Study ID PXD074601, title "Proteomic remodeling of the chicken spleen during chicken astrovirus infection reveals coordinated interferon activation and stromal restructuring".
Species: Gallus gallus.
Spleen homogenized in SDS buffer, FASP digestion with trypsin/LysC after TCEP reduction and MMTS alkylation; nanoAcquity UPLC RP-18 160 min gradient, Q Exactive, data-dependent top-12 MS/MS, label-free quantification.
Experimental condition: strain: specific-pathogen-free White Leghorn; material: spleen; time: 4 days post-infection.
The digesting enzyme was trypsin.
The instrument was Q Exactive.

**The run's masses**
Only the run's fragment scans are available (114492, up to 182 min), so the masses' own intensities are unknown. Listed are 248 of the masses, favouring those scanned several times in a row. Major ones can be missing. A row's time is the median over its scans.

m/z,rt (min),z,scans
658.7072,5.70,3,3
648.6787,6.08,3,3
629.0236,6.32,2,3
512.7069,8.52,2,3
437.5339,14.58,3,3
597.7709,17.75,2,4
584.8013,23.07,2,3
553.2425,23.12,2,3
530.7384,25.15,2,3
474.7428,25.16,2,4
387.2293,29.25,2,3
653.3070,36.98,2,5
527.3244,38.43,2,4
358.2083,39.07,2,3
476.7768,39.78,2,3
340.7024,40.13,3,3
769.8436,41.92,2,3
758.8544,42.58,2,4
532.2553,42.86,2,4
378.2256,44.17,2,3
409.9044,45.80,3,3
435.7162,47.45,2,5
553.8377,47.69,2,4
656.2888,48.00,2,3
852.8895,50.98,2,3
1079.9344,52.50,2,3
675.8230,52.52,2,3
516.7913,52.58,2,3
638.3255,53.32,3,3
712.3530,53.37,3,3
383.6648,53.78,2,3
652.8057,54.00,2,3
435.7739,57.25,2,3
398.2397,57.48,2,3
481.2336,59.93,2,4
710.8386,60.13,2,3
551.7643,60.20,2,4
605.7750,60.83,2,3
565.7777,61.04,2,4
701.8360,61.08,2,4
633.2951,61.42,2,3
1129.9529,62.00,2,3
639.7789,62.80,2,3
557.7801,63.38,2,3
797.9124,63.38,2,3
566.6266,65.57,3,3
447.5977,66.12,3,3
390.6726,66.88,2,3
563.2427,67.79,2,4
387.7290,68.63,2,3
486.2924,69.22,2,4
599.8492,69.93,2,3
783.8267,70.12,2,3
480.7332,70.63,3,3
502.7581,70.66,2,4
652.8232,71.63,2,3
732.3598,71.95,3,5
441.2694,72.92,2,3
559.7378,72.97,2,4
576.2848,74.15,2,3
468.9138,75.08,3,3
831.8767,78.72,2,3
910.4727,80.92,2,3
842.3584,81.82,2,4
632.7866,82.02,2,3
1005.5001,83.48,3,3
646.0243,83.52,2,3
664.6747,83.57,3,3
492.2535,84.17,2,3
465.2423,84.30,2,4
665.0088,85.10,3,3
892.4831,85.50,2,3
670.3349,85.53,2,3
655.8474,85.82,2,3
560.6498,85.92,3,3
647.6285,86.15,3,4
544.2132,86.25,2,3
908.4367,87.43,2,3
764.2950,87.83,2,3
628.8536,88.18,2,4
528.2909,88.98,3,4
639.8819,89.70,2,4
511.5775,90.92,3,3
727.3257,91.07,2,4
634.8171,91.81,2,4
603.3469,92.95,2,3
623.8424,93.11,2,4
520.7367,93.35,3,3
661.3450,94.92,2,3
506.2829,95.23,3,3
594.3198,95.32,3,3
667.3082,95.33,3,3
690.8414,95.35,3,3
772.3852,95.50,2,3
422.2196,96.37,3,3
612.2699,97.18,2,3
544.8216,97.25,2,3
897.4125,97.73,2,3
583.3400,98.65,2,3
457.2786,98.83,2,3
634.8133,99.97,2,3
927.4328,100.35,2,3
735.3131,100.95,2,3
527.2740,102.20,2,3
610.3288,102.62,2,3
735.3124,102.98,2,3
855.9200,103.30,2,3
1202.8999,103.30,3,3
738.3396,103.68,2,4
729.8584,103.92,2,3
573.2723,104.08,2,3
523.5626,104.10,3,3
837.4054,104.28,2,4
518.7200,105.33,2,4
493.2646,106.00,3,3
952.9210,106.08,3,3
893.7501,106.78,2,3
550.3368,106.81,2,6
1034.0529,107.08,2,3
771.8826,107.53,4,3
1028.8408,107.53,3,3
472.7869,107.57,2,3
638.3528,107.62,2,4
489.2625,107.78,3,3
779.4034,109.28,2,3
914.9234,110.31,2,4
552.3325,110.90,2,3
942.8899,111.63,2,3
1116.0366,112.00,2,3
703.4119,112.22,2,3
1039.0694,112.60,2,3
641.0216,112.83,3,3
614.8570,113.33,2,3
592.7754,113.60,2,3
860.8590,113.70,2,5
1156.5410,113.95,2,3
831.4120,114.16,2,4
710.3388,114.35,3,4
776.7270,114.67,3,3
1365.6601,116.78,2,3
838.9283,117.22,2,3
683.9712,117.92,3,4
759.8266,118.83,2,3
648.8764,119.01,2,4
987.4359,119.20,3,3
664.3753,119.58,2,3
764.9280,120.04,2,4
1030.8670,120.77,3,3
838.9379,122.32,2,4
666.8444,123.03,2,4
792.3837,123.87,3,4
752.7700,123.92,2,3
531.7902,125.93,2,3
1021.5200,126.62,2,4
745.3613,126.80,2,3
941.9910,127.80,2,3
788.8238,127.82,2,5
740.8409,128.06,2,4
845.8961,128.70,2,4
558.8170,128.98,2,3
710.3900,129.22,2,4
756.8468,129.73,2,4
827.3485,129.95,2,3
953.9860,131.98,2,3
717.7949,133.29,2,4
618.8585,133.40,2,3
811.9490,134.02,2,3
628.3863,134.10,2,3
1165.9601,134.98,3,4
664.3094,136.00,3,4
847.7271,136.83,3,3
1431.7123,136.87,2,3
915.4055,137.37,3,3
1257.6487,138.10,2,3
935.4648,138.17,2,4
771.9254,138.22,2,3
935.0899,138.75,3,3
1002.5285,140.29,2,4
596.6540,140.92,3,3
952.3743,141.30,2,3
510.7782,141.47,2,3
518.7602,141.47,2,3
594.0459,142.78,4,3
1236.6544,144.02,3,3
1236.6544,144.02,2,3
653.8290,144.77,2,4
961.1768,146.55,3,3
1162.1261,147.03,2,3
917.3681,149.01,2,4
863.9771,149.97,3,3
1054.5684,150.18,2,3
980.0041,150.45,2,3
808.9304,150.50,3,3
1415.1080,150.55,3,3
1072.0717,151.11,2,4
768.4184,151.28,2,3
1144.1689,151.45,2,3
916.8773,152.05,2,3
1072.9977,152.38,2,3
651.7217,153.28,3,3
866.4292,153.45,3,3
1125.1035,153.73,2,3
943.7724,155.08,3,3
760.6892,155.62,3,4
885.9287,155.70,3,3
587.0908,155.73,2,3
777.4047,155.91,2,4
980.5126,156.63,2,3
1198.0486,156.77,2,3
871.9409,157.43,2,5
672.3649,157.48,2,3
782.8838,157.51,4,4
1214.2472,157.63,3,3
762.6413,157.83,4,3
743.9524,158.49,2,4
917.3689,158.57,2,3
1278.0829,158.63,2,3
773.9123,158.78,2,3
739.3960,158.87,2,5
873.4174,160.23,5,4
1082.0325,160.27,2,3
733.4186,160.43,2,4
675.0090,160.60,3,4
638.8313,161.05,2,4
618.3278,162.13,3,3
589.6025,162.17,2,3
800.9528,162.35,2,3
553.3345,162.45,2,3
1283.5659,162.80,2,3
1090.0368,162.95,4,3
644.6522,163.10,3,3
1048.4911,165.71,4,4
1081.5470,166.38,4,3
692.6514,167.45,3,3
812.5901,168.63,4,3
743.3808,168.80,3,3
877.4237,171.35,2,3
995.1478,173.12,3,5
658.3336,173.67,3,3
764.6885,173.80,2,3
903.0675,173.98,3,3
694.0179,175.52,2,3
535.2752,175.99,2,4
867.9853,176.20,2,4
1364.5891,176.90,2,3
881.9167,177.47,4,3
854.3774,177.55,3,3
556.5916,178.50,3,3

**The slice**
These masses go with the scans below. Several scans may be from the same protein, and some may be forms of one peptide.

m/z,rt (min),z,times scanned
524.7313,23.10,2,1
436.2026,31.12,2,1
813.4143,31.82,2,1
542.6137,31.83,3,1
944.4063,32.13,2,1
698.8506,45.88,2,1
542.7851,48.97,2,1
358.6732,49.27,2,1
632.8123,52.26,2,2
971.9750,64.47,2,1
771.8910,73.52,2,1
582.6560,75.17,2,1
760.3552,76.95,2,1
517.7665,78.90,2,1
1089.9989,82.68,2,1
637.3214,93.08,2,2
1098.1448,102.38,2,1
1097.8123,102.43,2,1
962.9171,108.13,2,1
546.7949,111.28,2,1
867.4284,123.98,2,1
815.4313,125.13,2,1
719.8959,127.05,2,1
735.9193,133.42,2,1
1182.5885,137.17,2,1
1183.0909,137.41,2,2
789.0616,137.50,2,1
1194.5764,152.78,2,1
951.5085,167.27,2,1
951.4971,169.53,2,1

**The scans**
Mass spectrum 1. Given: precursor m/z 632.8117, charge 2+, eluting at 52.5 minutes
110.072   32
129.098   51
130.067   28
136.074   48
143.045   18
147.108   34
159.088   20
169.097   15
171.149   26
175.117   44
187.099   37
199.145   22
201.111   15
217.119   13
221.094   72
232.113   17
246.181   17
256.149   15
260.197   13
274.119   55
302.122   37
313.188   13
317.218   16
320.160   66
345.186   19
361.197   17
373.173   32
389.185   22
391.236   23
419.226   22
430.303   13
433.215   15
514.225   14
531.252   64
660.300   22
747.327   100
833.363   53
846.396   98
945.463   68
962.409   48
Rank 1: YGVVVSEPDSGR
Probability: 99%
Fragment assignments:
  136.074 imm(Y)
  171.149 int(VV-28)
  175.117 y1
  199.145 int(VV)
  221.094 b2
  320.160 b3
  391.236 a4
  419.226 b4
  514.225 y5-17
  531.252 y5
  660.300 y6
  747.327 y7
  846.396 y8
  945.463 y9

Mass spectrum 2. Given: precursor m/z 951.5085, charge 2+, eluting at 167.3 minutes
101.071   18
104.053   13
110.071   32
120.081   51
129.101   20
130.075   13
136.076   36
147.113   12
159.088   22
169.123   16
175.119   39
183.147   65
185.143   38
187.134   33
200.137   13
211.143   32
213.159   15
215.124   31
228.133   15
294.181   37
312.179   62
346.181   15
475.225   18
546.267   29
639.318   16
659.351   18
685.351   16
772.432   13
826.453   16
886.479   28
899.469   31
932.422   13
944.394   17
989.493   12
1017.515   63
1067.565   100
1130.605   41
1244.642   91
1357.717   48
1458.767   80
Rank 1: MTPITINLMNLLAENGR selected as M+1
Probability: 99%
Fragment assignments:
  104.053 imm(M)
  175.119 y1
  200.137 int(IN-28)
  211.143 int(PI)
  228.133 int(IN)
  346.181 y3
  475.225 y4
  546.267 y5
  659.351 y6
  772.432 y7
  826.453 y15-17(2+)
  886.479 y8
  1017.515 y9
  1130.605 y10
  1244.642 y11
  1357.717 y12
  1458.767 y13

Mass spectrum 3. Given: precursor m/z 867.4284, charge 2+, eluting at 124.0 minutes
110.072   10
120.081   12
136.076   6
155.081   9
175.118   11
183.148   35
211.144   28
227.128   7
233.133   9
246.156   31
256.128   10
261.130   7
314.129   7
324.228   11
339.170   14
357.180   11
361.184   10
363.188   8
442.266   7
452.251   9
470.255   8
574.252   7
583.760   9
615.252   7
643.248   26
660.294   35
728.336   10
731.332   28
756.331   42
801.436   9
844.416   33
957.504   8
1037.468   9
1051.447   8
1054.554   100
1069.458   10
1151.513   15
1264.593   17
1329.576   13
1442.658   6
Rank 1: PGTTIINC[+45.9877]SPDLLSEK
Probability: 99%
Fragment assignments:
  155.081 b2
  256.128 b3
  339.170 b4-18
  357.180 b4
  363.188 y3
  442.266 a5
  452.251 b5-18
  470.255 b5
  801.436 y7
  1037.468 y9
  1151.513 y10
  1264.593 y11

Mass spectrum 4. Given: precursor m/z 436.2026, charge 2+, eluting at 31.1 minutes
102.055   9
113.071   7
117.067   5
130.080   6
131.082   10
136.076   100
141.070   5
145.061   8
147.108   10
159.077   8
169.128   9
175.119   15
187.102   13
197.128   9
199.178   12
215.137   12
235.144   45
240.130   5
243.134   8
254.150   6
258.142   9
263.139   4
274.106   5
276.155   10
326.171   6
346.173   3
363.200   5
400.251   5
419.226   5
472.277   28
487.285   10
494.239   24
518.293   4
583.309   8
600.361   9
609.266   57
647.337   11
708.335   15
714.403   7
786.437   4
Rank 1: YVDMSTR
Probability: 99%
Fragment assignments:
  136.076 imm(Y)
  175.119 y1
  235.144 a2
  263.139 b2
  346.173 y3-17
  363.200 y3
  494.239 y4
  609.266 y5
  708.335 y6

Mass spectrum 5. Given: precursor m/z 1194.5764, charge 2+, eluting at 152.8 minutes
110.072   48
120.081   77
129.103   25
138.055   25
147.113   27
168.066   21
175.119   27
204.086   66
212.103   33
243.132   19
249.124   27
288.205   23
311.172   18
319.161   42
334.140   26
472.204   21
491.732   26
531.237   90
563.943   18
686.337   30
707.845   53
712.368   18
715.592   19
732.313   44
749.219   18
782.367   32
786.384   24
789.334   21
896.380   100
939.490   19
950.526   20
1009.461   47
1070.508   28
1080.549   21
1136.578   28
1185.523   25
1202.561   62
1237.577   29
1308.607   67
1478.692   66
Rank 1: LNEDPNVQGLALDLPESLC[+45.9877]SSK
Probability: 90%
Fragment assignments:
  129.103 y1-18
  147.113 y1
  311.172 int(PNV)
  472.204 b4
  782.367 b7
  896.380 y8
  1009.461 y9
  1080.549 b10
  1237.577 y11
  1308.607 y12

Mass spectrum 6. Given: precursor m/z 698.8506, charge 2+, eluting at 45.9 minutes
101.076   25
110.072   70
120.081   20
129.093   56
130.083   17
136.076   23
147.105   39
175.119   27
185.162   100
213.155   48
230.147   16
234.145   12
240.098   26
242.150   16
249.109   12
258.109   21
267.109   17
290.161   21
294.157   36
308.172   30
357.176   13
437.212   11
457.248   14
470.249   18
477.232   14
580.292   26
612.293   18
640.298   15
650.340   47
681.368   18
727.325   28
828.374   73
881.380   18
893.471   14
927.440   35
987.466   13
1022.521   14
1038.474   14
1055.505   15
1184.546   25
Rank 1: LVEQVTSYNESK
Probability: 99%
Fragment assignments:
  136.076 imm(Y)
  185.162 a2
  234.145 y2
  357.176 int(VEQ)
  477.232 y4
  640.298 y5
  727.325 y6
  828.374 y7
  927.440 y8
  1038.474 y9-17
  1055.505 y9
  1184.546 y10

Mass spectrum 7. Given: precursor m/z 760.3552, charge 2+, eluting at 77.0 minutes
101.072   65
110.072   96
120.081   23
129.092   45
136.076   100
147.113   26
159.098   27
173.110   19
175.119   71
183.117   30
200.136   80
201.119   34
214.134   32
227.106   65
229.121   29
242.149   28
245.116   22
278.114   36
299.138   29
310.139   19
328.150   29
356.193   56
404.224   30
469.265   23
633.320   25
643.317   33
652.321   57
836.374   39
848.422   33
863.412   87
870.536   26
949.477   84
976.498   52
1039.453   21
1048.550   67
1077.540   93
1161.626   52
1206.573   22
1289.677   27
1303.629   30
Rank 1: TDPETLTEEEISR
Probability: 90%
Fragment assignments:
  175.119 y1
  310.139 int(PET-18)
  328.150 int(PET)
  633.320 y5
  643.317 y11-18(2+)
  652.321 y11(2+)
  863.412 y7
  976.498 y8
  1077.540 y9
  1206.573 y10
  1303.629 y11

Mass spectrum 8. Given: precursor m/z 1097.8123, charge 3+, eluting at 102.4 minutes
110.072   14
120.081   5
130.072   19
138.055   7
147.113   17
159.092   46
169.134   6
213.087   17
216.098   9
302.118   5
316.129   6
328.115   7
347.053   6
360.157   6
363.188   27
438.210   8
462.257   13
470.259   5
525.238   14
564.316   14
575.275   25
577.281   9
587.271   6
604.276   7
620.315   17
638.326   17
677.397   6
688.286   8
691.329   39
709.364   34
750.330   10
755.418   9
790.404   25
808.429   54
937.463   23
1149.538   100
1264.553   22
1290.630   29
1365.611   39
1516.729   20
Rank 1: ATAGHSIAVSQDDGADDWETDPDFVNDVSEK
Probability: 99%
Fragment assignments:
  110.072 imm(H)
  120.081 imm(F)
  147.113 y1
  159.092 imm(W)
  213.087 int(DP)
  216.098 int(SQ)
  316.129 int(WE)
  328.115 int(DPD)
  360.157 int(PDF)
  363.188 y3
  438.210 b5
  462.257 y4
  525.238 b6
  575.275 y10(2+)
  577.281 y5
  620.315 b7-18
  638.326 b7
  691.329 y6
  709.364 b8
  790.404 y7
  808.429 b9
  937.463 y8
  1149.538 y10
  1264.553 y11
  1365.611 y12

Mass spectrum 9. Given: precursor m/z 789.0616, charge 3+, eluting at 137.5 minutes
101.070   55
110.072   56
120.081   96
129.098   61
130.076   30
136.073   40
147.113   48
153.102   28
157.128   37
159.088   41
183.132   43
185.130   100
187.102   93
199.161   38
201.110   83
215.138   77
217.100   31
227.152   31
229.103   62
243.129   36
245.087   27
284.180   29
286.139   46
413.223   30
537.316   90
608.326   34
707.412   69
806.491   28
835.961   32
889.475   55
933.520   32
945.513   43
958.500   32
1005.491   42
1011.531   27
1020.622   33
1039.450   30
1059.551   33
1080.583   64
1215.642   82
Rank 1: GEVLC[+45.9877]TVTTAQPLDEASLTELK selected as M+1
Probability: 60%
Fragment assignments:
  101.070 imm(Q)
  147.113 y1
  286.139 b3
  608.326 y11(2+)
  1215.642 y11

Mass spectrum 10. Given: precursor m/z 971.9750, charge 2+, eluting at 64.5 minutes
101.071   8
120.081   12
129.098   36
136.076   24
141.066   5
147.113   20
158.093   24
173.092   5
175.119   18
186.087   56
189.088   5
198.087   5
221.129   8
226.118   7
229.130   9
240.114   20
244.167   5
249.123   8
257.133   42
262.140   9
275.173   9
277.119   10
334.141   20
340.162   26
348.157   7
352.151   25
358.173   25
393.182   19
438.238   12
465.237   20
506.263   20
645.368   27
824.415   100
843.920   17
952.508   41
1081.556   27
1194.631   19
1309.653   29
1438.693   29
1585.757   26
Rank 1: NAATFEDIEKPTSTYQK
Probability: 99%
Fragment assignments:
  101.071 imm(Q)
  120.081 imm(F)
  136.076 imm(Y)
  147.113 y1
  158.093 a2
  173.092 int(AT)
  186.087 b2
  189.088 int(TS)
  221.129 int(TF-28)
  229.130 a3
  249.123 int(TF)
  275.173 y2
  277.119 int(FE)
  334.141 int(STY-18)
  340.162 b4-18
  352.151 int(STY)
  358.173 b4
  438.238 y3
  824.415 y7
  843.920 y14(2+)
  952.508 y8
  1081.556 y9
  1194.631 y10
  1309.653 y11
  1438.693 y12
  1585.757 y13

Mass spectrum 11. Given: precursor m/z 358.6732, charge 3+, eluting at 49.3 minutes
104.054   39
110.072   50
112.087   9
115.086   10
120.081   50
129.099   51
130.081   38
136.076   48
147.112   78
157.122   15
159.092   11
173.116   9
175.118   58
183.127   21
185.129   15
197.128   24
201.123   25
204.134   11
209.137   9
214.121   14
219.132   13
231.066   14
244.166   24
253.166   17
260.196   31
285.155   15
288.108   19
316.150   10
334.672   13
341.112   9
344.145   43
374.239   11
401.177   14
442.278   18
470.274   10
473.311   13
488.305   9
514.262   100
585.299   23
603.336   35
Rank 1: not identified

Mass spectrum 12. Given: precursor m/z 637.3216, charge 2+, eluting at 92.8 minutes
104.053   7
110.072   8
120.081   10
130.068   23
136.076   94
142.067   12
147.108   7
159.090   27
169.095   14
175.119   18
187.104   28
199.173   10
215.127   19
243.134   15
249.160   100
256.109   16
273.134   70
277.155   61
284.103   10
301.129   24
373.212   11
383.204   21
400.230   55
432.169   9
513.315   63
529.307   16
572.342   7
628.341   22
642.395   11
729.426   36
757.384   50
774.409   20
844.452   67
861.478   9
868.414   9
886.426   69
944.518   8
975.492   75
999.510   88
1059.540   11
Rank 1: DVDGLSDINLGR
Probability: 90%
Fragment assignments:
  175.119 y1
  757.384 y7-17
  774.409 y7
  944.518 y9
  1059.540 y10

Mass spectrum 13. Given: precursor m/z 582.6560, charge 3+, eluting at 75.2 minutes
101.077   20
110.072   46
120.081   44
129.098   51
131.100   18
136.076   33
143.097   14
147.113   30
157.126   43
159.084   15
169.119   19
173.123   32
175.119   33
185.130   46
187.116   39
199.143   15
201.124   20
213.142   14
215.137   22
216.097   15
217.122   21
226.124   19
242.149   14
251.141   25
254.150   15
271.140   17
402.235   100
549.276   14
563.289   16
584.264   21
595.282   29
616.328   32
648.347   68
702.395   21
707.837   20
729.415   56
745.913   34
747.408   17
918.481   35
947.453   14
Rank 1: LHSGPGVVGNVLVDPSAK
Probability: 90%
Fragment assignments:
  110.072 imm(H)
  147.113 y1
  201.124 y2-17
  254.150 int(PGV)
  271.140 int(VGN)
  402.235 y4
  549.276 b6
  616.328 y6
  648.347 b7
  729.415 y7
  918.481 b10

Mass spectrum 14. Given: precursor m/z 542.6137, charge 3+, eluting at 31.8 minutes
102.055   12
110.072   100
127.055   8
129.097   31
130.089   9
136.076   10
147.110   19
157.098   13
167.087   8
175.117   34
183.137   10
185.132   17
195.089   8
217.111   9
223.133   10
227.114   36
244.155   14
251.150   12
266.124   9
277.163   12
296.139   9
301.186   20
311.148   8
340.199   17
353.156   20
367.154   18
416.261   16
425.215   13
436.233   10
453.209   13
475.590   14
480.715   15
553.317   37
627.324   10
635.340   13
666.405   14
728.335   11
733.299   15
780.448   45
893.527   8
Rank 1: GSGHQEHINIHQLR
Probability: 90%
Fragment assignments:
  102.055 imm(E)
  110.072 imm(H)
  175.117 y1
  195.089 int(GH)
  251.150 int(HI)
  266.124 int(HQ)
  277.163 y4(2+)
  367.154 b7(2+)
  416.261 y3
  475.590 y11(3+)
  480.715 b9(2+)
  553.317 y4
  635.340 y10-18(2+)
  666.405 y5
  733.299 b7
  780.448 y6
  893.527 y7

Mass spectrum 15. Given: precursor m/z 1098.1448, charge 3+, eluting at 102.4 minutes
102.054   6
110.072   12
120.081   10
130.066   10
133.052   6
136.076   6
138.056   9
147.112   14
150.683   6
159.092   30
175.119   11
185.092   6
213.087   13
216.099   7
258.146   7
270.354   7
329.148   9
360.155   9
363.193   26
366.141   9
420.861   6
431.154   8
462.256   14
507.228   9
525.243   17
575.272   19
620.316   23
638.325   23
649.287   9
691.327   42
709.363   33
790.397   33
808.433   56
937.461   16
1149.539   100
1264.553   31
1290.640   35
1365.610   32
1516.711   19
Rank 1: ATAGHSIAVSQDDGADDWETDPDFVNDVSEK selected as M+1
Probability: 90%
Fragment assignments:
  102.054 imm(E)
  110.072 imm(H)
  120.081 imm(F)
  130.066 y2-17(2+)
  147.112 y1
  159.092 imm(W)
  185.092 int(DP-28)
  213.087 int(DP)
  216.099 int(SQ)
  258.146 y2-18
  329.148 int(VND)
  360.155 int(PDF)
  363.193 y3
  431.154 int(DWE)
  462.256 y4
  507.228 b6-18
  525.243 b6
  575.272 y10(2+)
  620.316 b7-18
  638.325 b7
  691.327 y6
  709.363 b8
  790.397 y7
  808.433 b9
  937.461 y8
  1149.539 y10
  1264.553 y11
  1365.610 y12

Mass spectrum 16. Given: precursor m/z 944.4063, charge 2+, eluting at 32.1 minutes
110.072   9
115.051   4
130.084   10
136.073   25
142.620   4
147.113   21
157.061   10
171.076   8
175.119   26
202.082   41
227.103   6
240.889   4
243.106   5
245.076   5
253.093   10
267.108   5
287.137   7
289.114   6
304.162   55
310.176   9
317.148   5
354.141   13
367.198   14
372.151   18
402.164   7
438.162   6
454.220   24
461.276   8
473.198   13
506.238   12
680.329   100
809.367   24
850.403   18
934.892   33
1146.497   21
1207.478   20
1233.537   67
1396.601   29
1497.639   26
Rank 1: NSSTTYSAEHEPESGYK selected as M+1
Probability: 99%
Fragment assignments:
  110.072 imm(H)
  130.084 y1-17
  136.073 imm(Y)
  147.113 y1
  202.082 b2
  227.103 int(EP)
  267.108 int(EH)
  289.114 b3
  310.176 y2
  367.198 y3
  372.151 b4-18
  473.198 b5-18
  680.329 y6
  809.367 y7
  934.892 precursor-18(2+)
  1146.497 y10
  1207.478 b11
  1233.537 y11
  1396.601 y12
  1497.639 y13

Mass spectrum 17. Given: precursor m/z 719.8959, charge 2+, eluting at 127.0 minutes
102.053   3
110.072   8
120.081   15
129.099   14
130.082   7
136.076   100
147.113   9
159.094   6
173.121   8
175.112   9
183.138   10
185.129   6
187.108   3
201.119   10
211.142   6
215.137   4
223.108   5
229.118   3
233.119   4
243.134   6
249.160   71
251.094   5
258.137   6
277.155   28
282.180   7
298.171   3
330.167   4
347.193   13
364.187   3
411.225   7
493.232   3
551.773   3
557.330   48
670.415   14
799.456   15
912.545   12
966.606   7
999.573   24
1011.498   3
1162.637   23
Rank 1: YLYSLELPIAEK
Probability: 99%
Fragment assignments:
  136.076 imm(Y)
  147.113 y1
  185.129 int(IA)
  215.137 int(LE-28)
  243.134 int(LE)
  249.160 a2
  277.155 b2
  282.180 int(PIA)
  330.167 y3-17
  347.193 y3
  364.187 int(LYS)
  411.225 int(PIAE)
  493.232 int(YSLE)
  557.330 y5
  670.415 y6
  799.456 y7
  912.545 y8
  999.573 y9
  1162.637 y10

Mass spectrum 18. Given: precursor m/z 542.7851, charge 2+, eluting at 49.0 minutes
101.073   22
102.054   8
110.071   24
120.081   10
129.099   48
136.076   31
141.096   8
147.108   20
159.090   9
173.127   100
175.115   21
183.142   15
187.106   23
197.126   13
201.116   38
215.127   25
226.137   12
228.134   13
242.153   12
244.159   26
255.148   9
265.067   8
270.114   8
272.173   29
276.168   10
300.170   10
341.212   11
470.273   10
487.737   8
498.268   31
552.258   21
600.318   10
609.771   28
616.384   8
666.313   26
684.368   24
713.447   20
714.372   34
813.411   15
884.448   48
Rank 1: SIAESVPEPR
Probability: 90%
Fragment assignments:
  102.054 imm(E)
  173.127 a2
  255.148 y2-17
  272.173 y2
  498.268 y4
  684.368 b7
  813.411 b8
  884.448 y8

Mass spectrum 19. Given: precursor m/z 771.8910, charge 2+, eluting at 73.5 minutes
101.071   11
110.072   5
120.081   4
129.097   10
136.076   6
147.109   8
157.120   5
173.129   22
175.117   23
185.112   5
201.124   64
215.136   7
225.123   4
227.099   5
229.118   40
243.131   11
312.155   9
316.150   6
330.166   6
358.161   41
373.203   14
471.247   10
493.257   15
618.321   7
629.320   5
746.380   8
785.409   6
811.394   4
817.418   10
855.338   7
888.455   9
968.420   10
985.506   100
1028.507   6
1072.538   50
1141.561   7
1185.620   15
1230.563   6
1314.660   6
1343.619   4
Rank 1: DIELSPAAQSQIDR
Probability: 99%
Fragment assignments:
  101.071 imm(Q)
  175.117 y1
  201.124 a2
  229.118 b2
  330.166 a3
  358.161 b3
  471.247 b4
  493.257 y9(2+)
  618.321 y5
  746.380 y6
  817.418 y7
  888.455 y8
  985.506 y9
  1072.538 y10
  1185.620 y11
  1314.660 y12

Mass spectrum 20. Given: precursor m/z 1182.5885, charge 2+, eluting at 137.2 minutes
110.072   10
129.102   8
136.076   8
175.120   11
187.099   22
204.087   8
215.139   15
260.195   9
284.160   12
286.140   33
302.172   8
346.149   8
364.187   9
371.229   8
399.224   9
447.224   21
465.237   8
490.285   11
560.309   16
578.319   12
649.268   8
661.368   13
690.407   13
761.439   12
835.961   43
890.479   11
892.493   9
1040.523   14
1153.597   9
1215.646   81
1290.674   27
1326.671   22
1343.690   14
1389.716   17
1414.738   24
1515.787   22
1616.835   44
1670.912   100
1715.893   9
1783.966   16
Rank 1: GEVLC[+45.9877]TVTTAQPLDEASLTELK
Probability: 99%
Fragment assignments:
  129.102 y1-18
  215.139 int(LT)
  260.195 y2
  284.160 int(TVT-18)
  286.140 b3
  302.172 int(TVT)
  371.229 y3-18
  399.224 b4
  490.285 y4
  649.268 b6
  690.407 y6
  761.439 y7
  890.479 y8
  1215.646 y11
  1326.671 y12-17
  1343.690 y12
  1414.738 y13
  1515.787 y14
  1616.835 y15
  1715.893 y16

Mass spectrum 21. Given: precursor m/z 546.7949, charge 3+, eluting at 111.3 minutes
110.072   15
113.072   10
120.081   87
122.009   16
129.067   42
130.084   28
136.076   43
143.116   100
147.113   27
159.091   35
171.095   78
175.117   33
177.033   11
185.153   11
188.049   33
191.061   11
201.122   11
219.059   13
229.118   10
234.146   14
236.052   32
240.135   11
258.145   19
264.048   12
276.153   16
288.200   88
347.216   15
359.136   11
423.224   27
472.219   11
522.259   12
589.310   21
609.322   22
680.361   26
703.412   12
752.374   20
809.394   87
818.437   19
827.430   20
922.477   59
Rank 1: not identified

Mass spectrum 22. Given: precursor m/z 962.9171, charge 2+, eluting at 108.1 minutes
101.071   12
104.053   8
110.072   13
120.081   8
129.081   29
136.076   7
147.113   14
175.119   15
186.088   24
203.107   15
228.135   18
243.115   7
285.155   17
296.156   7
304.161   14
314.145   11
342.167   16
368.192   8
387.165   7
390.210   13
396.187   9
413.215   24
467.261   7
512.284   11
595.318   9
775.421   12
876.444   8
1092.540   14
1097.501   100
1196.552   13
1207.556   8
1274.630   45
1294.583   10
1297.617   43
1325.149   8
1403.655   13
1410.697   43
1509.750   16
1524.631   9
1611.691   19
Rank 1: GAGQSDDSDMWDDTALIK
Probability: 90%
Fragment assignments:
  101.071 a2
  104.053 imm(M)
  147.113 y1
  186.088 b3
  314.145 b4
  775.421 y7
  1092.540 y9
  1207.556 y10
  1294.583 y11
  1524.631 y13
  1611.691 y14
Further peaks fit a co-eluting peptide: VQNAVITVPAYFNDSQR, charge 2, m/z 961.49; its peaks: y1 175.119, b2 228.135, y3 390.210, b4 413.215, b5 512.284, y9 1097.501, y11 1297.617, y12 1410.697

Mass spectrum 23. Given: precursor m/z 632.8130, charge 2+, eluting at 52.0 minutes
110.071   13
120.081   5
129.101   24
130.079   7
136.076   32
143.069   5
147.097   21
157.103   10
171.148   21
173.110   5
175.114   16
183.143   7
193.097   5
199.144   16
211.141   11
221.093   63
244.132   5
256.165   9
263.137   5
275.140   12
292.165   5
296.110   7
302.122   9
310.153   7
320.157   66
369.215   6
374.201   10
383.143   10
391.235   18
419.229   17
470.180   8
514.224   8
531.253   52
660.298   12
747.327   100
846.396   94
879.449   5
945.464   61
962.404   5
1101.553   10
Same precursor as scan 1. Recurring here: that scan's b2, b3, b4, y5, y6, y7, y8 and y9.
Rank 1: YGVVVSEPDSGR
Probability: 99%
Fragment assignments:
  136.076 imm(Y)
  171.148 int(VV-28)
  193.097 a2
  199.144 int(VV)
  221.093 b2
  256.165 int(GVV)
  292.165 a3
  320.157 b3
  391.235 a4
  419.229 b4
  514.224 y5-17
  531.253 y5
  660.298 y6
  747.327 y7
  846.396 y8
  945.464 y9
  1101.553 y11

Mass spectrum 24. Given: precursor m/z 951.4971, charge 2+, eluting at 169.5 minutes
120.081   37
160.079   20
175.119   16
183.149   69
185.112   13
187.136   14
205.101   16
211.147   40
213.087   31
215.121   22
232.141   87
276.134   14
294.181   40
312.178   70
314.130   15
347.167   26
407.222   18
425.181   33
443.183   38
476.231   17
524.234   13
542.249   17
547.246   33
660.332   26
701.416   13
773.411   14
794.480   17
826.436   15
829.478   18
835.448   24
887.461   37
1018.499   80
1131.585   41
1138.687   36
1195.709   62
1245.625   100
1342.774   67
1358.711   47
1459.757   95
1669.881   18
Rank 1: MTPITINLMNLLAEN[+0.9840]GR
Probability: 99%
Fragment assignments:
  175.119 y1
  205.101 a2
  232.141 y2
  347.167 y3
  547.246 y5
  660.332 y6
  773.411 y7
  835.448 y15(2+)
  887.461 y8
  1018.499 y9
  1131.585 y10
  1245.625 y11
  1358.711 y12
  1459.757 y13
  1669.881 y15

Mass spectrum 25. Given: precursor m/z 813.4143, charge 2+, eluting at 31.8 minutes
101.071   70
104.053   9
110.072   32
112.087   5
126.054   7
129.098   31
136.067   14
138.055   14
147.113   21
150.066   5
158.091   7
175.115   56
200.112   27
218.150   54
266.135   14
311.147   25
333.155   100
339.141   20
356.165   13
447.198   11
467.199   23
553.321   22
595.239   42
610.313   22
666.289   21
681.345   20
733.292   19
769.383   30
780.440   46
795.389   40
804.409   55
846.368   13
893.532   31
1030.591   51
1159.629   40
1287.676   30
The same neutral mass as scan 14, at another charge and at about the same time. Recurring here: scan 14's b7, y4, y6 and y7.
Rank 1: GSGHQEHINIHQLR
Probability: 90%
Fragment assignments:
  101.071 imm(Q)
  110.072 imm(H)
  112.087 imm(R-17)
  158.091 y1-17
  311.147 a4
  339.141 b4
  467.199 b5
  553.321 y4
  733.292 b7
  780.440 y6
  804.409 precursor-18(2+)
  893.532 y7
  1030.591 y8
  1159.629 y9
  1287.676 y10

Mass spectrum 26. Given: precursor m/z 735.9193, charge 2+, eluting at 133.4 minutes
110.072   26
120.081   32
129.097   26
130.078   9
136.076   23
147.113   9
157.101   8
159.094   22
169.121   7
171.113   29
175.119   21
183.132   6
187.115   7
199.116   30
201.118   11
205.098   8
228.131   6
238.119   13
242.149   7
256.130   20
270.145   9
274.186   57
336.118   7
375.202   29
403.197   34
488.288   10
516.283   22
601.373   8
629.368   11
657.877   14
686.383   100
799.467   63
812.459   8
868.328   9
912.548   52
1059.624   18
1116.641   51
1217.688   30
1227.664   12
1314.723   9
Rank 1: GVPTGFILPISDVR
Probability: 99%
Fragment assignments:
  120.081 imm(F)
  175.119 y1
  205.098 int(GF)
  238.119 int(PTG-18)
  256.130 int(PTG)
  274.186 y2
  403.197 int(PTGF)
  516.283 int(PTGFI)
  629.368 int(PTGFIL)
  657.877 y12(2+)
  686.383 y6
  799.467 y7
  912.548 y8
  1059.624 y9
  1116.641 y10
  1217.688 y11
  1314.723 y12

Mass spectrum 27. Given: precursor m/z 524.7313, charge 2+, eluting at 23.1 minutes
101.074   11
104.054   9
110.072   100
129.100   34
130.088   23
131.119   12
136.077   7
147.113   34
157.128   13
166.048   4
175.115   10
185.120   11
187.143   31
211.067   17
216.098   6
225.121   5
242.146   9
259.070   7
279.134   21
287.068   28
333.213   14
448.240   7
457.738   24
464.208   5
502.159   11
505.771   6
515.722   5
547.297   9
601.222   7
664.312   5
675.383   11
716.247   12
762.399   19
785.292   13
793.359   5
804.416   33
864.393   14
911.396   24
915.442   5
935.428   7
Rank 1: HC[+45.9877]SQVDSVK
Probability: 99%
Fragment assignments:
  110.072 imm(H)
  130.088 y1-17
  147.113 y1
  216.098 int(SQ)
  259.070 a2
  333.213 y3
  448.240 y4
  502.159 b4
  515.722 precursor-18(2+)
  601.222 b5
  716.247 b6
  762.399 y7
  911.396 y8

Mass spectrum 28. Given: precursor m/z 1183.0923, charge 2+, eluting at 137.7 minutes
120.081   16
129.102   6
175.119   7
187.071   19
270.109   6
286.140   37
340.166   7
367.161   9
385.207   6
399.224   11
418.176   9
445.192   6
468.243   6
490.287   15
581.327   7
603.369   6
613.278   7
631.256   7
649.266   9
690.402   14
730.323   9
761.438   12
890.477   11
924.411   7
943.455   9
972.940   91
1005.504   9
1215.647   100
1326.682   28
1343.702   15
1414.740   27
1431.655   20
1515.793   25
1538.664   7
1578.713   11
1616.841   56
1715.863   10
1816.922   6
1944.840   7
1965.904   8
Rank 1: GEVLC[+45.9877]TVTTAQPLDEASLTELK selected as M+1
Probability: 99%
Fragment assignments:
  129.102 y1-18
  187.071 b2
  286.140 b3
  399.224 b4
  490.287 y4
  603.369 y5
  613.278 int(PLDEAS)
  631.256 b6-18
  649.266 b6
  690.402 y6
  730.323 b7-18
  761.438 y7
  890.477 y8
  1005.504 y9
  1215.647 y11
  1326.682 y12-17
  1343.702 y12
  1414.740 y13
  1515.793 y14
  1616.841 y15

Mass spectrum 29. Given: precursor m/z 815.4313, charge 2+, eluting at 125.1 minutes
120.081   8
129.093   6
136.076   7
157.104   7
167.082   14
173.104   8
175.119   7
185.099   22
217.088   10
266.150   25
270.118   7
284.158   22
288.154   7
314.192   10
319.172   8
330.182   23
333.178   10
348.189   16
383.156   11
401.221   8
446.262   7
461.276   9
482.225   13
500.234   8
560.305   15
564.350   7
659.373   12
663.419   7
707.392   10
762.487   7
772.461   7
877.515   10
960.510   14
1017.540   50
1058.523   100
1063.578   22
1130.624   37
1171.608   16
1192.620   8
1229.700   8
Rank 1: TDPSVLGGMIVNIGEK
Probability: 99%
Fragment assignments:
  266.150 int(PSV-18)
  284.158 int(PSV)
  333.178 y3
  383.156 b4-18
  401.221 int(GMIV)
  446.262 y4
  482.225 b5-18
  500.234 b5
  560.305 y5
  659.373 y6
  707.392 y14(2+)
  772.461 y7
  960.510 y9
  1017.540 y10
  1130.624 y11
  1229.700 y12
Further peaks fit a co-eluting peptide: ATDC[+45.9877]EGEDVVYLLR, charge 2, m/z 814.87; its peaks: y1 175.119, y4 564.350, y5 663.419, y6 762.487, y7 877.515, y9 1063.578, y10 1192.620

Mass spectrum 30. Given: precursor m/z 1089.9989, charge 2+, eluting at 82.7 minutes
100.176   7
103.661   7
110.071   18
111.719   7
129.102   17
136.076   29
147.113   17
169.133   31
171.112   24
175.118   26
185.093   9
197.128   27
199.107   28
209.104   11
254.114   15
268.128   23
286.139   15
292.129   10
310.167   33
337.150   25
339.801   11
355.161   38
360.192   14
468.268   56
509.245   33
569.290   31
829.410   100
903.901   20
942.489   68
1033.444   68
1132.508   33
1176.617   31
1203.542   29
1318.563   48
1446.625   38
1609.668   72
Rank 1: TPSSPVYQDAVSYDAESAYK selected as M+1
Probability: 90%
Fragment assignments:
  129.102 y1-18
  136.076 imm(Y)
  147.113 y1
  171.112 a2
  199.107 b2
  268.128 b3-18
  286.139 b3
  355.161 b4-18
  360.192 int(PVY)
  569.290 b6
  1033.444 y9
  1132.508 y10
  1203.542 y11
  1318.563 y12
  1446.625 y13

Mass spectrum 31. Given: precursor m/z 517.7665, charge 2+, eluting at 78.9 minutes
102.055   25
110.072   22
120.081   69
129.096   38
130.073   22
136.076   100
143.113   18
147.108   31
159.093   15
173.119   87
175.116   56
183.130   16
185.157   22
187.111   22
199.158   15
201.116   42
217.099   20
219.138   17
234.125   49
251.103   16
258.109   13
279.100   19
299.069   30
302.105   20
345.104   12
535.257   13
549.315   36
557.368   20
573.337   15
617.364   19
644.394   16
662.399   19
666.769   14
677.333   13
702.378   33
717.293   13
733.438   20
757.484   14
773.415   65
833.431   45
Rank 1: NFAEEVGLR
Probability: 99%
Fragment assignments:
  102.055 imm(E)
  120.081 imm(F)
  175.116 y1
  234.125 a2
  573.337 y5
  702.378 y6
  773.415 y7

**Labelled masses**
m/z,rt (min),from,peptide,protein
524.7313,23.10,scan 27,HC[+45.9877]SQVDSVK,CTTN1
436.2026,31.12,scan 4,YVDMSTR,ATP5O
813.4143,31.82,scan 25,GSGHQEHINIHQLR,CTTN1
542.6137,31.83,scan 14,GSGHQEHINIHQLR,CTTN1
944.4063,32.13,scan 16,NSSTTYSAEHEPESGYK selected as M+1,CTTN1
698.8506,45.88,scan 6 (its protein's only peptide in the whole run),LVEQVTSYNESK,GPALPP1 (rests on one peptide)
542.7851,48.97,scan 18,SIAESVPEPR,GMPPB
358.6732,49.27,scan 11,not assigned,-
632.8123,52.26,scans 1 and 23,YGVVVSEPDSGR,GMPPB
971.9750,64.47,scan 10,NAATFEDIEKPTSTYQK,CTTN1
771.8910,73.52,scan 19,DIELSPAAQSQIDR,MTHFD1L
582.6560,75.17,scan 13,LHSGPGVVGNVLVDPSAK,GMPPB
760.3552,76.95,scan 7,TDPETLTEEEISR,MTHFD1L
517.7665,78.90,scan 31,NFAEEVGLR,MTHFD1L
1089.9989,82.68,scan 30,TPSSPVYQDAVSYDAESAYK selected as M+1,CTTN1
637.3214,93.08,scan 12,DVDGLSDINLGR,MTHFD1L
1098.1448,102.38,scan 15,ATAGHSIAVSQDDGADDWETDPDFVNDVSEK selected as M+1,CTTN1
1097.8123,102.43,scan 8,ATAGHSIAVSQDDGADDWETDPDFVNDVSEK,CTTN1
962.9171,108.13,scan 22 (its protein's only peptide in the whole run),GAGQSDDSDMWDDTALIK,SMN (rests on one peptide)
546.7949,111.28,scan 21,not assigned,-
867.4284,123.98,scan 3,PGTTIINC[+45.9877]SPDLLSEK,MTHFD1L
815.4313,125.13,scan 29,TDPSVLGGMIVNIGEK,ATP5O
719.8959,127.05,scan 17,YLYSLELPIAEK,MTHFD1L
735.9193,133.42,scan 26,GVPTGFILPISDVR,MTHFD1L
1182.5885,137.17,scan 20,GEVLC[+45.9877]TVTTAQPLDEASLTELK,ATP5O
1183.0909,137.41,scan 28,GEVLC[+45.9877]TVTTAQPLDEASLTELK selected as M+1,ATP5O
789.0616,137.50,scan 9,GEVLC[+45.9877]TVTTAQPLDEASLTELK selected as M+1 (uncertain),"ATP5O, if the peptide is right"
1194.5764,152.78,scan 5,LNEDPNVQGLALDLPESLC[+45.9877]SSK,MTHFD1L
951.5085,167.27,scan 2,MTPITINLMNLLAENGR selected as M+1,ATP5O
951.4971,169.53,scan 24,MTPITINLMNLLAEN[+0.9840]GR,ATP5O

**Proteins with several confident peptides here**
- Scans 1, 13, 18 and 23: 3 peptides of mannose-1-phosphate guanylyltransferase (GMPPB, A0A8V1ACT2). These scans cover residues 132-143, 232-249 and 336-345 of its 348 residues.
- Scans 2, 4, 20, 24, 28 and 29: 4 peptides of ATP synthase peripheral stalk subunit OSCP, mitochondrial (ATP5O, A0A8V0Y9X9). These scans cover residues 127-143, 163-184 and 203-225 of its 239 residues. Scan 9 may belong here too.
- Scans 3, 5, 7, 12, 17, 19, 26 and 31: 8 peptides of Monofunctional C1-tetrahydrofolate synthase, mitochondrial (MTHFD1L, A0A8V0XSP4). These scans cover residues 81-89, 111-132, 142-153, 249-264, 509-521, 818-829, 842-855 and 883-896 of its 939 residues.
- Scans 8, 10, 14, 15, 16, 25, 27 and 30: 6 peptides of Src substrate protein p85 (CTTN1, Q01406). These scans cover residues 14-44, 55-68, 120-128, 329-345 and 424-460 of its 563 residues.